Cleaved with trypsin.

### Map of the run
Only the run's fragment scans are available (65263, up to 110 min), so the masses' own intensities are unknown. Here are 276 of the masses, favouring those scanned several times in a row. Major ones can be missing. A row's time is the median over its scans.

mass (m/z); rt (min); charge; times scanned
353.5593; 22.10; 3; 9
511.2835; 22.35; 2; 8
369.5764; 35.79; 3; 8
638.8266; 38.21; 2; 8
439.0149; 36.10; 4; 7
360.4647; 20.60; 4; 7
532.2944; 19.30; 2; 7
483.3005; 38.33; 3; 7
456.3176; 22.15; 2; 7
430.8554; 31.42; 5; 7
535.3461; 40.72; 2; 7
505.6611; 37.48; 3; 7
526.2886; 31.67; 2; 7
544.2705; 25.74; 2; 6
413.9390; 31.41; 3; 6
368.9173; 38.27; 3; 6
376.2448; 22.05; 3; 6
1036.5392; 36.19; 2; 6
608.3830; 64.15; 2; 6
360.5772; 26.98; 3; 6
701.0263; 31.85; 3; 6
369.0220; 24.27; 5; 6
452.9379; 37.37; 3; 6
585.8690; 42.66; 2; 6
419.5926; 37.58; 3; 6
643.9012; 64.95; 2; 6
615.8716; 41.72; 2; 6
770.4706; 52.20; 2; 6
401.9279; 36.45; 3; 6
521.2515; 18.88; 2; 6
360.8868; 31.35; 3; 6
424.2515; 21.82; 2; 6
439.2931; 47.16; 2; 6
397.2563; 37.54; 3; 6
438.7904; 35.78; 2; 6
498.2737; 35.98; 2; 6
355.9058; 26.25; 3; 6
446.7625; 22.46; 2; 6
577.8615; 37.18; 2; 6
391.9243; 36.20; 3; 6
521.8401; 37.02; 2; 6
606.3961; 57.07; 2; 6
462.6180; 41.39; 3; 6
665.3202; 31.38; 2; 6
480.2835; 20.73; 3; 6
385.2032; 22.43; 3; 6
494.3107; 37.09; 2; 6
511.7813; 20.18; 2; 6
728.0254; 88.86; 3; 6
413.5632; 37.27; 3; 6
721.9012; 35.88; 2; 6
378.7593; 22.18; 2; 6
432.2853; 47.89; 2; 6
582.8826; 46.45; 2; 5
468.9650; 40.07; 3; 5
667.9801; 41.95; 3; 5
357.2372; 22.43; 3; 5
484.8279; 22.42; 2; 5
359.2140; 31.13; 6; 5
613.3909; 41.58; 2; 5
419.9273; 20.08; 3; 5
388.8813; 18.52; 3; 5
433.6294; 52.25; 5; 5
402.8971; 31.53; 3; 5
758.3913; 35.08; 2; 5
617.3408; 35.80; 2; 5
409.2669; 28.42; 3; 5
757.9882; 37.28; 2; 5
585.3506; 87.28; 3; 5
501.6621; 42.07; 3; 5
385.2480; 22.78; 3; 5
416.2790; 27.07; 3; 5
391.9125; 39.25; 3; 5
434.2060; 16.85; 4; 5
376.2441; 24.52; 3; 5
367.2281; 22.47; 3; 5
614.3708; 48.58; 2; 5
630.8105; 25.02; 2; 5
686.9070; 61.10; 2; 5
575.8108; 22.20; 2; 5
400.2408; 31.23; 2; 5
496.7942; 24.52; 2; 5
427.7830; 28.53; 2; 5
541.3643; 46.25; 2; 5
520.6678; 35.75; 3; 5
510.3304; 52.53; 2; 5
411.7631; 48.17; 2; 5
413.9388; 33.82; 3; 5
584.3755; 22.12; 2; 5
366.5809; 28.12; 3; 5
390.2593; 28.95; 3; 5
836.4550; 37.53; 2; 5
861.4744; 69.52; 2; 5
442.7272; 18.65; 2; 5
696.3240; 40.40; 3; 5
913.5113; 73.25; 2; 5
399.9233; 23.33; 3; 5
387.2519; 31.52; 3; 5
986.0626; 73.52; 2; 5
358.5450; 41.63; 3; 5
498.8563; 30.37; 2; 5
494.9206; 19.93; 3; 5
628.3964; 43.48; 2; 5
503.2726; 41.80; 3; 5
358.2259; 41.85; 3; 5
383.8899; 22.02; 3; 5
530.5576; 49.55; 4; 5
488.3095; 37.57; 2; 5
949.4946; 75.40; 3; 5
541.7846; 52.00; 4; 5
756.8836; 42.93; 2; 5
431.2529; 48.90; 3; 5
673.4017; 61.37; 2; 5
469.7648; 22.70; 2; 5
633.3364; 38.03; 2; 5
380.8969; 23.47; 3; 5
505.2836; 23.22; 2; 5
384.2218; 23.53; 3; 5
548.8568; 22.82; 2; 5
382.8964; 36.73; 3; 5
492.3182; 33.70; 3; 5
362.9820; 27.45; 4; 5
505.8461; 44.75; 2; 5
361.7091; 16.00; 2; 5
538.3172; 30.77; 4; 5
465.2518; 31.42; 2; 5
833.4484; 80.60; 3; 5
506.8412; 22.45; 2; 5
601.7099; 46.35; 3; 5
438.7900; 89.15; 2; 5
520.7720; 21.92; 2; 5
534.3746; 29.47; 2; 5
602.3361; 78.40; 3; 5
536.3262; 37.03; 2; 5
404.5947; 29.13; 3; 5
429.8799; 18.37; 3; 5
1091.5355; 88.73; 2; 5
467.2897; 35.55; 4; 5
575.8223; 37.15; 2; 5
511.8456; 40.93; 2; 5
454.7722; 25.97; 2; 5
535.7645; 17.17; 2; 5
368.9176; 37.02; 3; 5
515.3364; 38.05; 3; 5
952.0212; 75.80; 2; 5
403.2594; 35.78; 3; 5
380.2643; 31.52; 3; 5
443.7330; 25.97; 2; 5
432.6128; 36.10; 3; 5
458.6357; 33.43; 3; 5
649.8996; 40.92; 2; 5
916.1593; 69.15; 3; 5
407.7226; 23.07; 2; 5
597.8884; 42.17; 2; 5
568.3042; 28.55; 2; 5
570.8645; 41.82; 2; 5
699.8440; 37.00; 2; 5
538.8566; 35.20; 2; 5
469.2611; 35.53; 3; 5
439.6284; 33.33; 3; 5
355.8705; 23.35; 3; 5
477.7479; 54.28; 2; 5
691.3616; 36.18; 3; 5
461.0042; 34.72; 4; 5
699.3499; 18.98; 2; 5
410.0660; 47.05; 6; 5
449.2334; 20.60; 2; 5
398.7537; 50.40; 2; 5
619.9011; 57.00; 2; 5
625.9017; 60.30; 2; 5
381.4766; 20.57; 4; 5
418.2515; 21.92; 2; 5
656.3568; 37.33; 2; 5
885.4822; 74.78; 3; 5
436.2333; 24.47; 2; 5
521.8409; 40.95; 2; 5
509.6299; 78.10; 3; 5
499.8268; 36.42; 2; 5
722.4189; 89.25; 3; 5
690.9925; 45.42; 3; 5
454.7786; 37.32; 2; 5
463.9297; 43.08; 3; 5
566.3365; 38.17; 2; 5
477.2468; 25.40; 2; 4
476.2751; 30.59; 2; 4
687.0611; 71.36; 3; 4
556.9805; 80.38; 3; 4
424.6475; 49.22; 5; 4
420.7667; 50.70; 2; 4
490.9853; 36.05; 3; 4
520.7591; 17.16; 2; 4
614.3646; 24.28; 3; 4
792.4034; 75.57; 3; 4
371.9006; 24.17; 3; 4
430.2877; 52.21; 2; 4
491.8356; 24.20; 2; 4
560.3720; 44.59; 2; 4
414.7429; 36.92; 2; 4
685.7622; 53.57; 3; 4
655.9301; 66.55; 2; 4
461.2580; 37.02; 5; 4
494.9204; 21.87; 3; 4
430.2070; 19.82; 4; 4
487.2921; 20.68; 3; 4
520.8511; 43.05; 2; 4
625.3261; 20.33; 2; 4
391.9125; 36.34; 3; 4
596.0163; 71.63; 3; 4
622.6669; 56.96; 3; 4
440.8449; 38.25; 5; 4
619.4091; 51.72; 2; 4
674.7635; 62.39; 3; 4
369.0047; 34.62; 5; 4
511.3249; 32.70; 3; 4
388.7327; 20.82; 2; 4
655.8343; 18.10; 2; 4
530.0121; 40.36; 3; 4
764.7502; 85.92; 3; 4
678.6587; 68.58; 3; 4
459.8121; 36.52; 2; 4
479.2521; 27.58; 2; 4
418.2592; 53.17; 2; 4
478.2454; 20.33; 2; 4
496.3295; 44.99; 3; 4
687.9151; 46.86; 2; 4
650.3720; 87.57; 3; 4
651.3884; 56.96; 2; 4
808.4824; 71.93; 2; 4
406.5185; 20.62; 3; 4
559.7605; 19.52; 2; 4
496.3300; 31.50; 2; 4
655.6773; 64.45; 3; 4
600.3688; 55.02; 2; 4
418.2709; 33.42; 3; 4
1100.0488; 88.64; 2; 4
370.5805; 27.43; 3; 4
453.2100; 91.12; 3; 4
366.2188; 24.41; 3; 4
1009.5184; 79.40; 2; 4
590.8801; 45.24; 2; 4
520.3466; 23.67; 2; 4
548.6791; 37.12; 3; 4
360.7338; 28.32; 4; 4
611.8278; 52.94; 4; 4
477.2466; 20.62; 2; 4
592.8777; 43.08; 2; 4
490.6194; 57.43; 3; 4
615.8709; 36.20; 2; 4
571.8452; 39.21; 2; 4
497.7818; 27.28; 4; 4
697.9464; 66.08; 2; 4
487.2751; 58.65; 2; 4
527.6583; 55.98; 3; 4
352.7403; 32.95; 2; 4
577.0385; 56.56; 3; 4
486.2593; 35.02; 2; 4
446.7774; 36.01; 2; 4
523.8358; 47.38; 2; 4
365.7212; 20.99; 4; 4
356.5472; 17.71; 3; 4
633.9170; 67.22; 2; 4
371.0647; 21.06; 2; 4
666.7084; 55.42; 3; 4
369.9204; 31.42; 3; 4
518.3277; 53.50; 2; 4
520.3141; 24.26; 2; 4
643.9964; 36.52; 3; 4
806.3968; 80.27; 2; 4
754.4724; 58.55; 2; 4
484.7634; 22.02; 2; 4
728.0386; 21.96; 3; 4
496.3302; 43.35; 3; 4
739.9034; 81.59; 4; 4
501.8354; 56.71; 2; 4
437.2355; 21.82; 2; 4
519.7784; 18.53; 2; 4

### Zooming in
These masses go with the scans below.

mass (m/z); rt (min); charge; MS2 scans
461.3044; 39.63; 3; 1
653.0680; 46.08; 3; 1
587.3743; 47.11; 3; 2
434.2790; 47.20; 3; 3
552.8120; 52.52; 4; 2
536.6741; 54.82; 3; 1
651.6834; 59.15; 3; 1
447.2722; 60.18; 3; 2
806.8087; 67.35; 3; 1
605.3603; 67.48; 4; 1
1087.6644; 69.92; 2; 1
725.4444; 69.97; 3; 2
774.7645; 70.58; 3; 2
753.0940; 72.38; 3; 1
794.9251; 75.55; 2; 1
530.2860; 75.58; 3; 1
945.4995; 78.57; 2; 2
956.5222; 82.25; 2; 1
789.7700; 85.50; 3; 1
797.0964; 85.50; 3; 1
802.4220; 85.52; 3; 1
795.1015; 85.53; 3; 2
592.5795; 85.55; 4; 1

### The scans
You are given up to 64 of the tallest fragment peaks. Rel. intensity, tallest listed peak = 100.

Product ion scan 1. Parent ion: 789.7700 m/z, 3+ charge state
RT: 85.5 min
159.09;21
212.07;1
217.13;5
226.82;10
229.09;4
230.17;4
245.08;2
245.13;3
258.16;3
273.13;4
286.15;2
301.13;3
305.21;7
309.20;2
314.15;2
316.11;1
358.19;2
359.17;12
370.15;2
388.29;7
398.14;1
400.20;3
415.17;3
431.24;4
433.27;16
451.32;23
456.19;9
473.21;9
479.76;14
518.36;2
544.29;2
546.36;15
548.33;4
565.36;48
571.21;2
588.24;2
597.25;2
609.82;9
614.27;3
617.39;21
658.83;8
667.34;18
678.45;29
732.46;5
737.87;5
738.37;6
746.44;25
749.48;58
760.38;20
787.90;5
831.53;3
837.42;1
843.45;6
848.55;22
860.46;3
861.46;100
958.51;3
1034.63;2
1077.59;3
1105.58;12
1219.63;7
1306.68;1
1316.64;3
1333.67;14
Ions assigned:
451.32 y1 +K[+304.2071]
565.36 y2 +N
678.45 y3 +L
749.48 y4 +A
848.55 y5 +V
1034.63 y6 +W
433.27 b1 +[+304.2071]-Q
546.36 b2 +L
617.39 b3 +A
746.44 b4 +E
861.46 b5 +D
958.51 b6 +P
1105.58 b7 +F
1219.63 b8 +N
1333.67 b9 +N
548.33 y2-NH3
732.46 y4-NH3
831.53 y5-NH3
843.45 b5-H2O
1316.64 b9-NH3
518.36 a2
1077.59 a7
217.13 internal-PF-CO
229.09 internal-NN
245.08 internal-ED
245.13 internal-PF
258.16 internal-WV-CO
273.13 internal-NW-CO
286.15 internal-WV
301.13 internal-NW
316.11 internal-AED
359.17 internal-PFN
400.20 internal-NWV
415.17 internal-NNW
473.21 internal-PFNN
159.09 imm W
305.21 whole tag
Proposed peptide: [+304.2071]-QLAEDPFNNWVALNK[+304.2071]
Probability correct: 99%

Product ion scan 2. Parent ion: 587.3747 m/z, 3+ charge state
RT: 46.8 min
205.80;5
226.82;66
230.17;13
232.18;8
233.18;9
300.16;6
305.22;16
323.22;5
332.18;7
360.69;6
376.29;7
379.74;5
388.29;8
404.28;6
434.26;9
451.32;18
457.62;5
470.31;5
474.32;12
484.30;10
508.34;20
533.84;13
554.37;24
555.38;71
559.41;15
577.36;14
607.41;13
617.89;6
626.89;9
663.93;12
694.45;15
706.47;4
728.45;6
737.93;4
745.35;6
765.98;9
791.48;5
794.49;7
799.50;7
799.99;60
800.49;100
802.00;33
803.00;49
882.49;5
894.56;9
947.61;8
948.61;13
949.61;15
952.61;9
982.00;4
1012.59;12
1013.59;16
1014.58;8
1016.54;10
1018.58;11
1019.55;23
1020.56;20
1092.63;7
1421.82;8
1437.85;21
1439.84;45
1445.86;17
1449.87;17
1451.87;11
Ions assigned:
451.32 y1 +K[+304.2071]
508.34 y2 +G
607.41 y3 +V
694.45 y4 +S
894.56 y6 +TV
663.93 y7(2+) +K[+304.2071]
434.26 b1 +[+304.2071]-E
484.30 b3(2+) +K[+304.2071]T
533.84 b4(2+) +V
577.36 b5(2+) +S
626.89 b6(2+) +V
617.89 b6-H2O(2+)
305.22 whole tag
Proposed peptide: [+304.2071]-EK[+304.2071]TVSVGK[+304.2071]
Probability correct: 99%

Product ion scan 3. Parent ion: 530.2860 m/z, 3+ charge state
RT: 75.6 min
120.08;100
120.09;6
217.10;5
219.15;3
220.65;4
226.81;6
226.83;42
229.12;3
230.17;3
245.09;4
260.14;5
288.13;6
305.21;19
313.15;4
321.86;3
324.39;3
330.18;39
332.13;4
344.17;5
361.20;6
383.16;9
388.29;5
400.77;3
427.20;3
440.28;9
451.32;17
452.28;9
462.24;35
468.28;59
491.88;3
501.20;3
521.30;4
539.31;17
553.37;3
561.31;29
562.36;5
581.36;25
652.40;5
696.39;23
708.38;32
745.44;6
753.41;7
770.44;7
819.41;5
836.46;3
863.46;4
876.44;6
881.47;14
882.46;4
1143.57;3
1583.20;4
Ions assigned:
361.20 y2 +WR
462.24 y3 +T
561.31 y4 +V
708.38 y5 +F
468.28 b1 +[+304.2071]-Y
581.36 b2 +I
696.39 b3 +D
753.41 b4 +G
881.47 b5 +Q
344.17 y2-NH3
819.41 y6-NH3
876.44 y7-NH3
863.46 b5-H2O
440.28 a1
553.37 a2
229.12 internal-ID
260.14 internal-TW-CO
288.13 internal-TW
120.08 imm F
305.21 whole tag
Proposed peptide: [+304.2071]-YIDGQFVTWR
Probability correct: 99%

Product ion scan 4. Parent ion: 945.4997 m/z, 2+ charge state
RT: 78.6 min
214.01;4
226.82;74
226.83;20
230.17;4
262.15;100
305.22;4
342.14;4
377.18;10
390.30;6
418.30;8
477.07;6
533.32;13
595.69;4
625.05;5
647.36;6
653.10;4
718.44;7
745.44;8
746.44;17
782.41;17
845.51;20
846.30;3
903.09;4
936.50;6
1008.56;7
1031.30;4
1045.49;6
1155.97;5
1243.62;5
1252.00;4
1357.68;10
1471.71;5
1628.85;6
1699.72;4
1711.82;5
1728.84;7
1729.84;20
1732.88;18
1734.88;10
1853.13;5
Ions assigned:
262.15 y2 +SR
377.18 y3 +N[+0.9840]
1045.49 y9
1243.62 y11 +VV
1357.68 y12 +N
418.30 b1 +[+304.2071]-L
533.32 b2 +D
647.36 b3 +N
746.44 b4 +V
845.51 b5 +V
1008.56 b6 +Y
1628.85 b12
390.30 a1
718.44 a4
936.50 p-H2O(2+)
Proposed peptide: [+304.2071]-LDNVVYTLGYAN[+0.9840]SR
Probability correct: 99%

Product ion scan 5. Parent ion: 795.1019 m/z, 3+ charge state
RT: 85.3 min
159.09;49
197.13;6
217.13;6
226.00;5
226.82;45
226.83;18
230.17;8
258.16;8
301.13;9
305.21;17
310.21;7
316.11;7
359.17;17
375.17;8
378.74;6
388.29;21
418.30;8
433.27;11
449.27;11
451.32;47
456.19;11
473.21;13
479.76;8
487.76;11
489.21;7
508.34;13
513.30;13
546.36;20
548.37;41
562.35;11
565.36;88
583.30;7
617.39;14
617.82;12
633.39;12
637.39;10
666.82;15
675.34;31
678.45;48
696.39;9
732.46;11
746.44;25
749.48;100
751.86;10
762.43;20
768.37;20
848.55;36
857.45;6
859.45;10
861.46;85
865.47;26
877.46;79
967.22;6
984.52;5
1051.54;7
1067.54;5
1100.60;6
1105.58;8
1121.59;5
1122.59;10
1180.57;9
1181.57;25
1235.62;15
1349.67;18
Ions assigned:
451.32 y1 +K[+304.2071]
565.36 y2 +N
678.45 y3 +L
749.48 y4 +A
848.55 y5 +V
433.27 b1 +[+304.2071]-Q
546.36 b2 +L
617.39 b3 +A
746.44 b4 +E
861.46 b5 +D
1235.62 b8 +P[+15.9949]FN
1349.67 b9 +N
732.46 y4-NH3
301.13 internal-NW
316.11 internal-AED
375.17 internal-P[+15.9949]FN
489.21 internal-P[+15.9949]FNN
159.09 imm W
305.21 whole tag
Proposed peptide: [+304.2071]-QLAEDP[+15.9949]FNNWVALNK[+304.2071]
Probability correct: 50%

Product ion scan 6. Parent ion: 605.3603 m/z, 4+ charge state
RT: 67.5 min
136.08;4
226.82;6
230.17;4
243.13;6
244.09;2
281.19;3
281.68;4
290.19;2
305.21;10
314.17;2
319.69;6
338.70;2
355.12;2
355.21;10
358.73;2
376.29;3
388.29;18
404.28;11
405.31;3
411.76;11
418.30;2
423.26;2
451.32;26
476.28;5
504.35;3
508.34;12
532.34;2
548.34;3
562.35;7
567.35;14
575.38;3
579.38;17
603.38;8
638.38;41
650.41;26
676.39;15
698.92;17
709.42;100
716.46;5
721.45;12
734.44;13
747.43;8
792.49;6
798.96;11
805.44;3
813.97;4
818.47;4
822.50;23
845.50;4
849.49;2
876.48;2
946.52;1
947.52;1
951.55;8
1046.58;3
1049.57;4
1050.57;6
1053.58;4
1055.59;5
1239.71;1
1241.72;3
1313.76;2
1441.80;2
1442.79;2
Ions assigned:
451.32 y1 +K[+304.2071]
579.38 y2 +Q
290.19 y2(2+)
650.41 y3 +A
721.45 y4 +A
792.49 y5 +A
698.92 y8(2+) +GDK[+304.2071]
734.44 y9(2+) +A
798.96 y10(2+) +E
404.28 b1 +[+304.2071]-V
567.35 b2 +Y
638.38 b3 +A
709.42 b4 +A
822.50 b5 +I
951.55 b6 +E
813.97 b10(2+)
849.49 b11(2+) +A
562.35 y2-NH3
281.68 y2-NH3(2+)
376.29 a1
243.13 internal-IE
244.09 internal-AGD
314.17 internal-AIE
504.35 internal-K[+304.2071]A
548.34 internal-DK[+304.2071]
575.38 internal-K[+304.2071]AA
676.39 internal-AGDK[+304.2071]
136.08 imm Y
305.21 whole tag
Proposed peptide: [+304.2071]-VYAAIEAGDK[+304.2071]AAAQK[+304.2071]
Probability correct: 99%

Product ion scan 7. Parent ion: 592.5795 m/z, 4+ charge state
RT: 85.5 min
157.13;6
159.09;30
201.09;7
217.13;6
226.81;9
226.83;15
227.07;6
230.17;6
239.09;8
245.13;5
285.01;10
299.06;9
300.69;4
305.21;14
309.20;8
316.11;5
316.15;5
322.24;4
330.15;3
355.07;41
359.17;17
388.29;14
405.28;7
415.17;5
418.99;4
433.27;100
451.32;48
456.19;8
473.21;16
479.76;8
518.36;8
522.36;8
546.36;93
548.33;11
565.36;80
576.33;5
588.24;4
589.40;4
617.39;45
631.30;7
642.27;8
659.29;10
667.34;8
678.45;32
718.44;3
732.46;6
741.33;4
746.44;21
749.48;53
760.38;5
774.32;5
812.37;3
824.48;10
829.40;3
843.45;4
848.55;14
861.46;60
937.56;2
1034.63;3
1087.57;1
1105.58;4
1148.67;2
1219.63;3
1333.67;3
Same neutral mass as scan 1, at another charge and at about the same time. The peaks in common include that scan's b8, b9, y1, y2, y3, y4, y5 and y6.
Ions assigned:
451.32 y1 +K[+304.2071]
565.36 y2 +N
678.45 y3 +L
749.48 y4 +A
848.55 y5 +V
1034.63 y6 +W
1148.67 y7 +N
433.27 b1 +[+304.2071]-Q
546.36 b2 +L
617.39 b3 +A
746.44 b4 +E
861.46 b5 +D
1105.58 b7 +PF
1219.63 b8 +N
1333.67 b9 +N
548.33 y2-NH3
732.46 y4-NH3
843.45 b5-H2O
1087.57 b7-H2O
405.28 a1
518.36 a2
589.40 a3
718.44 a4
201.09 internal-AE
217.13 internal-PF-CO
245.13 internal-PF
316.11 internal-AED
359.17 internal-PFN
415.17 internal-NNW
473.21 internal-PFNN
159.09 imm W
305.21 whole tag
Proposed peptide: [+304.2071]-QLAEDPFNNWVALNK[+304.2071]
Probability correct: 99%

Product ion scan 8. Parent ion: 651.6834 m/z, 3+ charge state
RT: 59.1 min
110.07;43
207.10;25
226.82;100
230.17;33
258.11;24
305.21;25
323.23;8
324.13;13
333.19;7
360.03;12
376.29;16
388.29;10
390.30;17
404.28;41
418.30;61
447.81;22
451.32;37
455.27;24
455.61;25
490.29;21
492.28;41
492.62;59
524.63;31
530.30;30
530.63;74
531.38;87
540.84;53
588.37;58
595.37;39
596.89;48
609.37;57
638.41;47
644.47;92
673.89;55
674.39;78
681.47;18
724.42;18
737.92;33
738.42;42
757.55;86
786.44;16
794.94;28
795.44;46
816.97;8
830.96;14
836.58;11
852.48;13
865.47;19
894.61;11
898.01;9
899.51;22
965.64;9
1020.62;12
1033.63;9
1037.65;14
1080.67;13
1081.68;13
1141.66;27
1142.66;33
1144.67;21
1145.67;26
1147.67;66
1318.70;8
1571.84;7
Ions assigned:
207.10 y2 +TS
418.30 b1 +[+304.2071]-I
531.38 b2 +L
644.47 b3 +I
757.55 b4 +L
894.61 b5 +H
447.81 b5(2+)
965.64 b6 +A
1080.67 b7 +D
540.84 b7(2+)
609.37 b8(2+) +H
673.89 b9(2+) +E
737.92 b10(2+) +Q
794.94 b11(2+) +N
1571.84 b11-NH3
390.30 a1
324.13 internal-HAD
110.07 imm H
305.21 whole tag
674.39 b9(2+) iso1
738.42 b10(2+) iso1
795.44 b11(2+) iso1
1081.68 b7 iso1
Proposed peptide: [+304.2071]-ILILHADHEQNASTS
Probability correct: 99%

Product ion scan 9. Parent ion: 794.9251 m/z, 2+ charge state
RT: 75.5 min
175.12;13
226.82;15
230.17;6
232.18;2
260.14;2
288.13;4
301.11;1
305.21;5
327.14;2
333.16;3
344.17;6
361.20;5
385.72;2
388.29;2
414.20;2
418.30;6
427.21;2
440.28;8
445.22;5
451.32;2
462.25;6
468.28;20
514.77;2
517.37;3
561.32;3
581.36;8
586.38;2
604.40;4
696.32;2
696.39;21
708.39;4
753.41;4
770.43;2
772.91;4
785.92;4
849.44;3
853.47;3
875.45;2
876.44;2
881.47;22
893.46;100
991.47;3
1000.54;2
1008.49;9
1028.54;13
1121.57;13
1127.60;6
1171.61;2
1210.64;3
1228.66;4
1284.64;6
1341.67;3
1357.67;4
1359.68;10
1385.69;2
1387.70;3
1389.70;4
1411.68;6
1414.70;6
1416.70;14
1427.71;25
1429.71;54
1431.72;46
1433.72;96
Same neutral mass as scan 3, at another charge and at about the same time. Shared peaks include that scan's b2, b3, b4, b5, y2, y3, y4 and y5.
Ions assigned:
175.12 y1 +R
361.20 y2 +W
462.25 y3 +T
561.32 y4 +V
708.39 y5 +F
893.46 y7 +GQ
1008.49 y8 +D
1121.57 y9 +I
468.28 b1 +[+304.2071]-Y
581.36 b2 +I
696.39 b3 +D
753.41 b4 +G
881.47 b5 +Q
1028.54 b6 +F
1127.60 b7 +V
1228.66 b8 +T
344.17 y2-NH3
445.22 y3-NH3
875.45 y7-H2O
876.44 y7-NH3
991.47 y8-NH3
1210.64 b8-H2O
440.28 a1
853.47 a5
1000.54 a6
785.92 p-H2O(2+)
260.14 internal-TW-CO
288.13 internal-TW
301.11 internal-DGQ
333.16 internal-GQF
414.20 internal-IDGQ
305.21 whole tag
Proposed peptide: [+304.2071]-YIDGQFVTWR
Probability correct: 99%

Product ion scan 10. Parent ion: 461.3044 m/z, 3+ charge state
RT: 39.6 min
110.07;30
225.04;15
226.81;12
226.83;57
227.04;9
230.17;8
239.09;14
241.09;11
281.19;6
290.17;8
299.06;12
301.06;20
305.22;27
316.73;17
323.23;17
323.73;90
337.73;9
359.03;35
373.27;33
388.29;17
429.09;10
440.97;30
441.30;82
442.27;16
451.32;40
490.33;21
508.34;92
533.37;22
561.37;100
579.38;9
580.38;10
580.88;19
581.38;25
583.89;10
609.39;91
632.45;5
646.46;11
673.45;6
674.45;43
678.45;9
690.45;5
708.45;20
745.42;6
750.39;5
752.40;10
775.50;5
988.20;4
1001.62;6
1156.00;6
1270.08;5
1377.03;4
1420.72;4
Ions assigned:
451.32 y1 +K[+304.2071]
508.34 y2 +G
609.39 y3 +T
708.45 y4 +V
490.33 b2 +K[+304.2071]G
561.37 b3 +A
281.19 b3(2+)
674.45 b4 +I
337.73 b4(2+)
690.45 y4-H2O
533.37 a3
646.46 a4
305.22 whole tag
Proposed peptide: K[+304.2071]GAIVTGK[+304.2071]
Probability correct: 80%
Close rivals: [+304.2071]-KGAIVTGK[+304.2071], 10%

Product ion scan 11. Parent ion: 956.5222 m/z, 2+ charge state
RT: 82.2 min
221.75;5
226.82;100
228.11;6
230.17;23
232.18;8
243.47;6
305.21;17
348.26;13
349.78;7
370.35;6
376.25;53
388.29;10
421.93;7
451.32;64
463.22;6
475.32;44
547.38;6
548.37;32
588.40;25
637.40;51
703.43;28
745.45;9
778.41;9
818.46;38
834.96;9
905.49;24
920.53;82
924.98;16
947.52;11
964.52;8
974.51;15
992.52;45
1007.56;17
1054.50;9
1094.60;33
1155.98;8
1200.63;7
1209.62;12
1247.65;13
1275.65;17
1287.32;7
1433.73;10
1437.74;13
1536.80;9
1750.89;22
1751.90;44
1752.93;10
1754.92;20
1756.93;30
Ions assigned:
451.32 y1 +K[+304.2071]
637.40 y2 +W
920.53 y4 +PW
1007.56 y5 +S
1094.60 y6 +S
1209.62 y7 +D
1437.74 y9 +LD
1536.80 y10 +V
376.25 b1 +[+304.2071]-A
475.32 b2 +V
588.40 b3 +L
703.43 b4 +D
818.46 b5 +D
905.49 b6 +S
992.52 b7 +S
1275.65 b9 +PW
974.51 b7-H2O
348.26 a1
964.52 a7
1247.65 a9
947.52 p-H2O(2+)
305.21 whole tag
Proposed peptide: [+304.2071]-AVLDDSSPWWK[+304.2071]
Probability correct: 99%

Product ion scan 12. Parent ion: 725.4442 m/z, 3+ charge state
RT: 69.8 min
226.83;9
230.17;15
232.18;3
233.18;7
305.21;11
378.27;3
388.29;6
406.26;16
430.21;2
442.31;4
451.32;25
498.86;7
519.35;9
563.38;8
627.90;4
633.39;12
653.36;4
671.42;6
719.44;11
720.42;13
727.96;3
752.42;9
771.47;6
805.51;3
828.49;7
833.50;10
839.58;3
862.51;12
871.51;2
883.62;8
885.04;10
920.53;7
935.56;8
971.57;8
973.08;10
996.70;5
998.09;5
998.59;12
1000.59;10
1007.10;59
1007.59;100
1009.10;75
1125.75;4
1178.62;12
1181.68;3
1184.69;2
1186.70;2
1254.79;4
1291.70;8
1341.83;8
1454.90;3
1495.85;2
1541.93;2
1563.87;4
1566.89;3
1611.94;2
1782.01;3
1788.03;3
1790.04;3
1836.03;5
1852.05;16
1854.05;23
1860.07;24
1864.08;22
Ions assigned:
451.32 y1 +K[+304.2071]
883.62 y2 +K[+304.2071]
442.31 y2(2+)
996.70 y3 +L
498.86 y3(2+)
1125.75 y4 +E
563.38 y4(2+)
1254.79 y5 +E
627.90 y5(2+)
1341.83 y6 +S
671.42 y6(2+)
1454.90 y7 +L
727.96 y7(2+)
1541.93 y8 +S
771.47 y8(2+)
828.49 y9(2+) +N
885.04 y10(2+) +L
406.26 b1 +[+304.2071]-T
519.35 b2 +L
633.39 b3 +N
720.42 b4 +S
833.50 b5 +L
920.53 b6 +S
1178.62 b8 +EE
1291.70 b9 +L
862.51 b10(2+) +K[+304.2071]
378.27 a1
805.51 a5
719.44 p-H2O(3+)
305.21 whole tag
Proposed peptide: [+304.2071]-TLNSLSEELK[+304.2071]K[+304.2071]
Probability correct: 99%

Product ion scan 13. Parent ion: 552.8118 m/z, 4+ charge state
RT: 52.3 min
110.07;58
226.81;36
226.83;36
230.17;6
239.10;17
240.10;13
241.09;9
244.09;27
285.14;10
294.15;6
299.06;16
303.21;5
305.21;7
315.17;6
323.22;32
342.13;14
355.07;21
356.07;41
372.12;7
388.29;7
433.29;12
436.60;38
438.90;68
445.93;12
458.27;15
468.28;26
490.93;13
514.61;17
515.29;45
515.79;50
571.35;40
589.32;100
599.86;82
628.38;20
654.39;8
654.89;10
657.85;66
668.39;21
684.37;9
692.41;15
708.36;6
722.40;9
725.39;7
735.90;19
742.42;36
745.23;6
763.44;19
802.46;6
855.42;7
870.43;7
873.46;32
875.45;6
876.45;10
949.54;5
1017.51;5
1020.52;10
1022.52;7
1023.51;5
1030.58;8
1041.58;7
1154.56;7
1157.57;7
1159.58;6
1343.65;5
Ions assigned:
458.27 y4
515.29 y5 +G
628.38 y6 +L
742.42 y7 +N
873.46 y8 +M
1343.65 y12
433.29 b2(2+) +[+304.2071]-QK[+304.2071]
571.35 b4(2+) +FE
599.86 b5(2+) +G
668.39 b6(2+) +H
445.93 b6(3+)
725.39 y7-NH3
110.07 imm H
305.21 whole tag
Proposed peptide: [+304.2071]-QK[+304.2071]FEGHMNLGPSVR
Probability correct: 99%

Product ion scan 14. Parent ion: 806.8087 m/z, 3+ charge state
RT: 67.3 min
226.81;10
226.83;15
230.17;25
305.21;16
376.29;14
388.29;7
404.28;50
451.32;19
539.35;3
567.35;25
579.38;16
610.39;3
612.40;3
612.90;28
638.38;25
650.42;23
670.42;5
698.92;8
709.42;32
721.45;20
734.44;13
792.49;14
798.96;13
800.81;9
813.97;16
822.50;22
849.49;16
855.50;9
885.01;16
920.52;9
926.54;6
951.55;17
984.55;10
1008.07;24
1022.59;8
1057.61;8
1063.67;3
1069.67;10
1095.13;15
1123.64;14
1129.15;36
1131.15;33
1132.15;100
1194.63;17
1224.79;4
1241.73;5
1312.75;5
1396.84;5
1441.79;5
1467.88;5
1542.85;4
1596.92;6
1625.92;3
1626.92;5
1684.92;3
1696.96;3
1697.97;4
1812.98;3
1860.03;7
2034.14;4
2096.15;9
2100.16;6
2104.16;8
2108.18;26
The same neutral mass as scan 6, at another charge and at about the same time. The peaks in common include that scan's y1, y2, y3, y4, y5, y8(2+), y9(2+) and y10(2+).
Ions assigned:
451.32 y1 +K[+304.2071]
579.38 y2 +Q
650.42 y3 +A
721.45 y4 +A
792.49 y5 +A
1224.79 y6 +K[+304.2071]
612.90 y6(2+)
670.42 y7(2+) +D
1396.84 y8 +G
698.92 y8(2+)
1467.88 y9 +A
734.44 y9(2+)
1596.92 y10 +E
798.96 y10(2+)
855.50 y11(2+) +I
926.54 y13(2+) +AA
1008.07 y14(2+) +Y
404.28 b1 +[+304.2071]-V
567.35 b2 +Y
638.38 b3 +A
709.42 b4 +A
822.50 b5 +I
951.55 b6 +E
1022.59 b7 +A
1194.63 b9 +GD
1626.92 b10 +K[+304.2071]
813.97 b10(2+)
1697.97 b11 +A
849.49 b11(2+)
885.01 b12(2+) +A
920.52 b13(2+) +A
984.55 b14(2+) +Q
376.29 a1
539.35 a2
610.39 a3
800.81 p-H2O(3+)
305.21 whole tag
Proposed peptide: [+304.2071]-VYAAIEAGDK[+304.2071]AAAQK[+304.2071]
Probability correct: 99%

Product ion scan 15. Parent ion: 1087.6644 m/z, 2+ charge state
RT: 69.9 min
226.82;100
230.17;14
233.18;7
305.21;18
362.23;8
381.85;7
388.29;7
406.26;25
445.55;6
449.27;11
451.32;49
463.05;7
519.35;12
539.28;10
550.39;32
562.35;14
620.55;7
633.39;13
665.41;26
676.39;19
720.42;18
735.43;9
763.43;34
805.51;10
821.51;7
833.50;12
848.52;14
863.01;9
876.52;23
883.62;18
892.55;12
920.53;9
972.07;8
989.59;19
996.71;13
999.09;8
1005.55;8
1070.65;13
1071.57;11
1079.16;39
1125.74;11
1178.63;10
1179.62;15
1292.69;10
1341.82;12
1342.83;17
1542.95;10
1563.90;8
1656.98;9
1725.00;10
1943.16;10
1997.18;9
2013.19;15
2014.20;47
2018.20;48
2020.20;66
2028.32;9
Same neutral mass as scan 12, in a different charge state and at about the same time. Recurring here: scan 12's b5, b6, b8, y1, y2, y3, y4 and y6.
Ions assigned:
451.32 y1 +K[+304.2071]
883.62 y2 +K[+304.2071]
996.71 y3 +L
1125.74 y4 +E
1341.82 y6 +SE
406.26 b1 +[+304.2071]-T
519.35 b2 +L
633.39 b3 +N
720.42 b4 +S
833.50 b5 +L
920.53 b6 +S
1178.63 b8 +EE
876.52 y10-NH3(2+)
805.51 a5
1079.16 p-NH3(2+)
305.21 whole tag
1179.62 b8 iso1
1342.83 y6 iso1
Proposed peptide: [+304.2071]-TLNSLSEELK[+304.2071]K[+304.2071]
Probability correct: 99%

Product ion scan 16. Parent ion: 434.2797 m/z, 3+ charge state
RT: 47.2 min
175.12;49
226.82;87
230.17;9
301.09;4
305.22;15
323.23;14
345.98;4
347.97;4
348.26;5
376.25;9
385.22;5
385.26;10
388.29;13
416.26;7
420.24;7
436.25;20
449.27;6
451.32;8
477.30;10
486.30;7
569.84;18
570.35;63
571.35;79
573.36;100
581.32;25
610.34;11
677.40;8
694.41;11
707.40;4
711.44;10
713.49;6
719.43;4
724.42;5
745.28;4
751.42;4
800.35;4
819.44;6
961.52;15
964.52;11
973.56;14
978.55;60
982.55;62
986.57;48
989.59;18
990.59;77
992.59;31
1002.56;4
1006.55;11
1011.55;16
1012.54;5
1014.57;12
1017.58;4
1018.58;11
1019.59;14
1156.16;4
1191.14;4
Ions assigned: none
Proposed peptide: unknown

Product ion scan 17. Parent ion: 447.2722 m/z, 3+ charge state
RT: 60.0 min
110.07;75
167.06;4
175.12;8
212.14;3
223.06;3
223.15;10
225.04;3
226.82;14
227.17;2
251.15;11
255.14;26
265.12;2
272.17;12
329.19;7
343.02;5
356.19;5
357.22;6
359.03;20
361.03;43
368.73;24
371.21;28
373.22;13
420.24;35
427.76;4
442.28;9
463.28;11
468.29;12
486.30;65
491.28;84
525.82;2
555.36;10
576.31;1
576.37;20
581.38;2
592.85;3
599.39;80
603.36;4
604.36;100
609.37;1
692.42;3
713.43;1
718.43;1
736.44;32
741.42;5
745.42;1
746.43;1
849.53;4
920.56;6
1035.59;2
Ions assigned:
175.12 y1 +R
272.17 y2 +P
373.22 y3 +T
486.30 y4 +L
599.39 y5 +L
736.44 y6 +H
368.73 y6(2+)
849.53 y7 +I
920.56 y8 +A
420.24 b1 +[+304.2071]-D
491.28 b2 +A
604.36 b3 +I
741.42 b4 +H
371.21 b4(2+)
427.76 b5(2+) +L
255.14 y2-NH3
356.19 y3-NH3
468.29 y4-H2O
581.38 y5-H2O
718.43 y6-H2O
525.82 b7-H2O(2+)
463.28 a2
576.37 a3
713.43 a4
223.15 internal-IH-CO
227.17 internal-LL
251.15 internal-IH
110.07 imm H
Proposed peptide: [+304.2071]-DAIHLLTPR
Probability correct: 99%

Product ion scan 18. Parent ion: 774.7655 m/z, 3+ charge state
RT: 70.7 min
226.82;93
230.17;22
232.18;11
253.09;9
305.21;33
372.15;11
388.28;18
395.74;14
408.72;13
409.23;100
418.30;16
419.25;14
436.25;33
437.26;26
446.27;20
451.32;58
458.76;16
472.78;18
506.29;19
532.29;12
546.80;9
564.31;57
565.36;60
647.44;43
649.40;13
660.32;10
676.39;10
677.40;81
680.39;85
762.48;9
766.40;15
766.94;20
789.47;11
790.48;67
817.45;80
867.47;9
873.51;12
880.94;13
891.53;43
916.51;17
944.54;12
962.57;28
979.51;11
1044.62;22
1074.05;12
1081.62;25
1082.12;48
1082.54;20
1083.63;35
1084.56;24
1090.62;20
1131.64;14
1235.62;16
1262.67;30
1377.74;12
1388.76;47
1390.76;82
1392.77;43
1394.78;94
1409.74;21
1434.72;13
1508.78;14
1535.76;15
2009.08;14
Ions assigned:
451.32 y1 +K[+304.2071]
436.25 b1 +[+304.2071]-M
564.31 b2 +Q
677.40 b3 +I
790.48 b4 +L
891.53 b5 +T
962.57 b6 +A
1090.62 b7 +Q
873.51 b5-H2O
649.40 a3
762.48 a4
305.21 whole tag
Proposed peptide: [+304.2071]-MQILTAQGEFVHDPK[+304.2071]
Probability correct: 99%

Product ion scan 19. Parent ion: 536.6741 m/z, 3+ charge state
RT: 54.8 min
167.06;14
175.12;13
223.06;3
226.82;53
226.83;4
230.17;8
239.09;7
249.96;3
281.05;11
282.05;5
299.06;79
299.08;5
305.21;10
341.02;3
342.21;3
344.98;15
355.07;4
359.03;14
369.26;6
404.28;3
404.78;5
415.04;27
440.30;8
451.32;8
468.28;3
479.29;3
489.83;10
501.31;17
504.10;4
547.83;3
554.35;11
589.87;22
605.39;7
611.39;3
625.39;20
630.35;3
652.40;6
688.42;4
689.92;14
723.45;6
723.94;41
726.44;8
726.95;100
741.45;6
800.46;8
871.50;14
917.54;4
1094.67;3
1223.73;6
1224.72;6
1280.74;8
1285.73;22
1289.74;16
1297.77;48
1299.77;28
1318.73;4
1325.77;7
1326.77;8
Ions assigned:
175.12 y1 +R
501.31 y5
630.35 y6 +E
800.46 y8 +AV
871.50 y9 +A
369.26 b1(2+) +[+304.2071]-K[+304.2071]
404.78 b2(2+) +A
440.30 b3(2+) +A
489.83 b4(2+) +V
554.35 b5(2+) +E
589.87 b6(2+) +A
625.39 b7(2+) +A
342.21 y3-NH3
305.21 whole tag
Proposed peptide: [+304.2071]-K[+304.2071]AAVEAAIAR
Probability correct: 99%

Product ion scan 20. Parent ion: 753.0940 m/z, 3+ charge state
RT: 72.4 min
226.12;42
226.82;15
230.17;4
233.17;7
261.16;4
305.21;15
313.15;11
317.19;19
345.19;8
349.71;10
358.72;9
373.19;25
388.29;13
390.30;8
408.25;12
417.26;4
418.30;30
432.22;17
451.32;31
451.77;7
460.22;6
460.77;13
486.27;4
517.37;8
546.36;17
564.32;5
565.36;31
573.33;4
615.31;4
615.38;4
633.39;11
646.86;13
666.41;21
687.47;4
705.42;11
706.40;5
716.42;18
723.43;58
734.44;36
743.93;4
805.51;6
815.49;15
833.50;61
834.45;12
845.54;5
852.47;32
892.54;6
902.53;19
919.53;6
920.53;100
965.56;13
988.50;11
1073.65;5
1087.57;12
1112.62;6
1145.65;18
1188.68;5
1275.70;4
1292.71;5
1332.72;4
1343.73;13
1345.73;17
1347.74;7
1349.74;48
Ions assigned:
451.32 y1 +K[+304.2071]
565.36 y2 +N
666.41 y3 +T
723.43 y4 +G
852.47 y5 +E
965.56 y6 +L
1112.62 y7 +F
418.30 b1 +[+304.2071]-L
546.36 b2 +Q
633.39 b3 +S
734.44 b4 +T
833.50 b5 +V
920.53 b6 +S
1145.65 b8 +PQ
1292.71 b9 +F
705.42 y4-H2O
706.40 y4-NH3
615.38 b3-H2O
716.42 b4-H2O
815.49 b5-H2O
902.53 b6-H2O
1275.70 b9-NH3
390.30 a1
805.51 a5
892.54 a6
226.12 internal-PQ
233.17 internal-FL-CO
261.16 internal-FL
313.15 internal-SPQ
373.19 internal-PQF
460.22 internal-SPQF
615.31 internal-PQFLE
305.21 whole tag
Proposed peptide: [+304.2071]-LQSTVSPQFLEGTNK[+304.2071]
Probability correct: 99%
Likely also present: [+304.2071]-LVGLTGIDDAAR (2+), giving y3 317.19, y4 432.22, b2 517.37, b4 687.47, b6 845.54, y10 988.50, b8 1073.65, y11 1087.57, b9 1188.68

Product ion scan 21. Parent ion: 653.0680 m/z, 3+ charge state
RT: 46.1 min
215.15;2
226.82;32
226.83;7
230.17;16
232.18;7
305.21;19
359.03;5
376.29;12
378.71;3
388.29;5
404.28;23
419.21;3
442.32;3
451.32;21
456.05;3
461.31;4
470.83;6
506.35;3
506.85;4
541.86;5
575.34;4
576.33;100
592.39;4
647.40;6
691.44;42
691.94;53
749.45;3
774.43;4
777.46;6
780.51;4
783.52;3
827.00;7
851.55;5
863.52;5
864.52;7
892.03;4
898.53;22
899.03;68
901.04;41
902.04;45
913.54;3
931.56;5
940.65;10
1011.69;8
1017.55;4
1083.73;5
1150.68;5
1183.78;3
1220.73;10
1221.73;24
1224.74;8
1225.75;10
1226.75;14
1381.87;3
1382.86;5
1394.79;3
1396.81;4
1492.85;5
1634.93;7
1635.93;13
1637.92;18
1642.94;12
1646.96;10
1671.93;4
Ions assigned:
451.32 y1 +K[+304.2071]
442.32 y2(2+) +K[+304.2071]
940.65 y3 +G
470.83 y3(2+)
1011.69 y4 +A
506.35 y4(2+)
541.86 y5(2+) +A
1183.78 y6 +T
592.39 y6(2+)
1381.87 y8 +PT
691.44 y8(2+)
777.46 y10(2+) +GD
404.28 b1 +[+304.2071]-V
461.31 b2 +G
576.33 b3 +D
774.43 b5 +PT
1017.55 b8 +TAA
376.29 a1
647.40 p-NH3(3+)
305.21 whole tag
506.85 y4(2+) iso1
691.94 y8(2+) iso1
Proposed peptide: [+304.2071]-VGDPTTAAGK[+304.2071]K[+304.2071]
Probability correct: 99%

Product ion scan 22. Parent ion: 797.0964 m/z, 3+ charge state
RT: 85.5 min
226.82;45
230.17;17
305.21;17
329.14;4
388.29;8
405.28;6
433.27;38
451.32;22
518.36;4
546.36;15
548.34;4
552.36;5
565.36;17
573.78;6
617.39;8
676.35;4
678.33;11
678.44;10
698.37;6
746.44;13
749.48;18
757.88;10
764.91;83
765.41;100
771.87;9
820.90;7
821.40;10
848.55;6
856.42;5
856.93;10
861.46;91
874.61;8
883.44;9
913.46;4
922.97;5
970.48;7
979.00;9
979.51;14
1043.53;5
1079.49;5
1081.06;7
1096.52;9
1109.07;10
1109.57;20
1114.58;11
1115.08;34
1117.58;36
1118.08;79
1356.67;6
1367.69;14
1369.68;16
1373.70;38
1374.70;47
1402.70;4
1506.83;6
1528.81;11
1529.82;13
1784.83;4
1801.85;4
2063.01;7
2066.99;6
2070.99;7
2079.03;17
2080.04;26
Against scan 7, this peptide measures about 21.98 Da heavier. Shared peaks include that scan's b2, b3, b4, y1, y2, y3, y4 and y5. Shifted by that mass: that scan's b5 to 883.44.
Ions assigned:
451.32 y1 +K[+304.2071]
565.36 y2 +N
678.44 y3 +L
749.48 y4 +A
848.55 y5 +V
1506.83 y10
979.00 y14(2+)
433.27 b1 +[+304.2071]-Q
546.36 b2 +L
617.39 b3 +A
746.44 b4 +E
883.44 b5 +D[+21.9819]
548.34 y2-NH3
913.46 y13-H2O(2+)
405.28 a1
518.36 a2
305.21 whole tag
979.51 y14(2+) iso1
Proposed peptide: [+304.2071]-QLAEDPFNNWVALNK[+304.2071] with a sodium ion in place of a proton (+21.982 Da) (unlocalised)
Probability correct: 90%

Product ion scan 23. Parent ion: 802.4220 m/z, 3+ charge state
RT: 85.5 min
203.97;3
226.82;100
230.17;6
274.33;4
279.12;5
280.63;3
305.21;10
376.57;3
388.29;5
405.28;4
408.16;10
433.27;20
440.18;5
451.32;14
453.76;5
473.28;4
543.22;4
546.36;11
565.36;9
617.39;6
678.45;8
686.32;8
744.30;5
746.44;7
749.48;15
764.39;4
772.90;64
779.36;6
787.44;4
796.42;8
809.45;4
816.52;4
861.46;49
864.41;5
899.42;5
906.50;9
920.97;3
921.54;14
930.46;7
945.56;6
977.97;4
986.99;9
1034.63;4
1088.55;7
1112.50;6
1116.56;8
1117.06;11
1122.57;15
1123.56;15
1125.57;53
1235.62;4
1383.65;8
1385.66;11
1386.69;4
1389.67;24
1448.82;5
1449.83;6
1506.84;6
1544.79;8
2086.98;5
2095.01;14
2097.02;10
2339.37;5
Against scan 7, this peptide measures about 37.96 Da heavier. Recurring here: that scan's b2, b3, b4, y1, y2, y3, y4 and y6. Moved by the same mass: that scan's b5 to 899.42.
Ions assigned:
451.32 y1 +K[+304.2071]
565.36 y2 +N
678.45 y3 +L
749.48 y4 +A
1034.63 y6 +WV
1506.84 y10
930.46 y13(2+) +AED[+37.9559]
986.99 y14(2+) +L
433.27 b1 +[+304.2071]-Q
546.36 b2 +L
617.39 b3 +A
746.44 b4 +E
899.42 b5 +D[+37.9559]
405.28 a1
796.42 p-H2O(3+)
305.21 whole tag
Proposed peptide: [+304.2071]-QLAEDPFNNWVALNK[+304.2071] with a potassium ion in place of a proton (+37.956 Da) (unlocalised)
Probability correct: 90%

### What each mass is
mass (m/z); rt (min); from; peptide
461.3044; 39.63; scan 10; K[+304.2071]GAIVTGK[+304.2071] (site uncertain)
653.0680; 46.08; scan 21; [+304.2071]-VGDPTTAAGK[+304.2071]K[+304.2071]
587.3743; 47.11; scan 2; [+304.2071]-EK[+304.2071]TVSVGK[+304.2071]
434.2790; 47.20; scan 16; unassigned
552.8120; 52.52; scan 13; [+304.2071]-QK[+304.2071]FEGHMNLGPSVR
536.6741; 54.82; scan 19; [+304.2071]-K[+304.2071]AAVEAAIAR
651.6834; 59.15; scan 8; [+304.2071]-ILILHADHEQNASTS
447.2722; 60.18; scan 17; [+304.2071]-DAIHLLTPR
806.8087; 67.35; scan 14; [+304.2071]-VYAAIEAGDK[+304.2071]AAAQK[+304.2071]
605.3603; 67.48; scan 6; [+304.2071]-VYAAIEAGDK[+304.2071]AAAQK[+304.2071]
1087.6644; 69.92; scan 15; [+304.2071]-TLNSLSEELK[+304.2071]K[+304.2071]
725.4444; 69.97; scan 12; [+304.2071]-TLNSLSEELK[+304.2071]K[+304.2071]
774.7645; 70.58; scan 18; [+304.2071]-MQILTAQGEFVHDPK[+304.2071]
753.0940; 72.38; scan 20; [+304.2071]-LQSTVSPQFLEGTNK[+304.2071]
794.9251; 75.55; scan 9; [+304.2071]-YIDGQFVTWR
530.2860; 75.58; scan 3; [+304.2071]-YIDGQFVTWR
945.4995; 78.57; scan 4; [+304.2071]-LDNVVYTLGYAN[+0.9840]SR
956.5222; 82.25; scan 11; [+304.2071]-AVLDDSSPWWK[+304.2071]
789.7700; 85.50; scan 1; [+304.2071]-QLAEDPFNNWVALNK[+304.2071]
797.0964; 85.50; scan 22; [+304.2071]-QLAEDPFNNWVALNK[+304.2071] with a sodium ion in place of a proton (+21.982 Da); the site is not settled
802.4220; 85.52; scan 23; [+304.2071]-QLAEDPFNNWVALNK[+304.2071] with a potassium ion in place of a proton (+37.956 Da) (unlocalised)
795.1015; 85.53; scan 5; [+304.2071]-QLAEDP[+15.9949]FNNWVALNK[+304.2071] (only a guess)
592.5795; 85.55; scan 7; [+304.2071]-QLAEDPFNNWVALNK[+304.2071]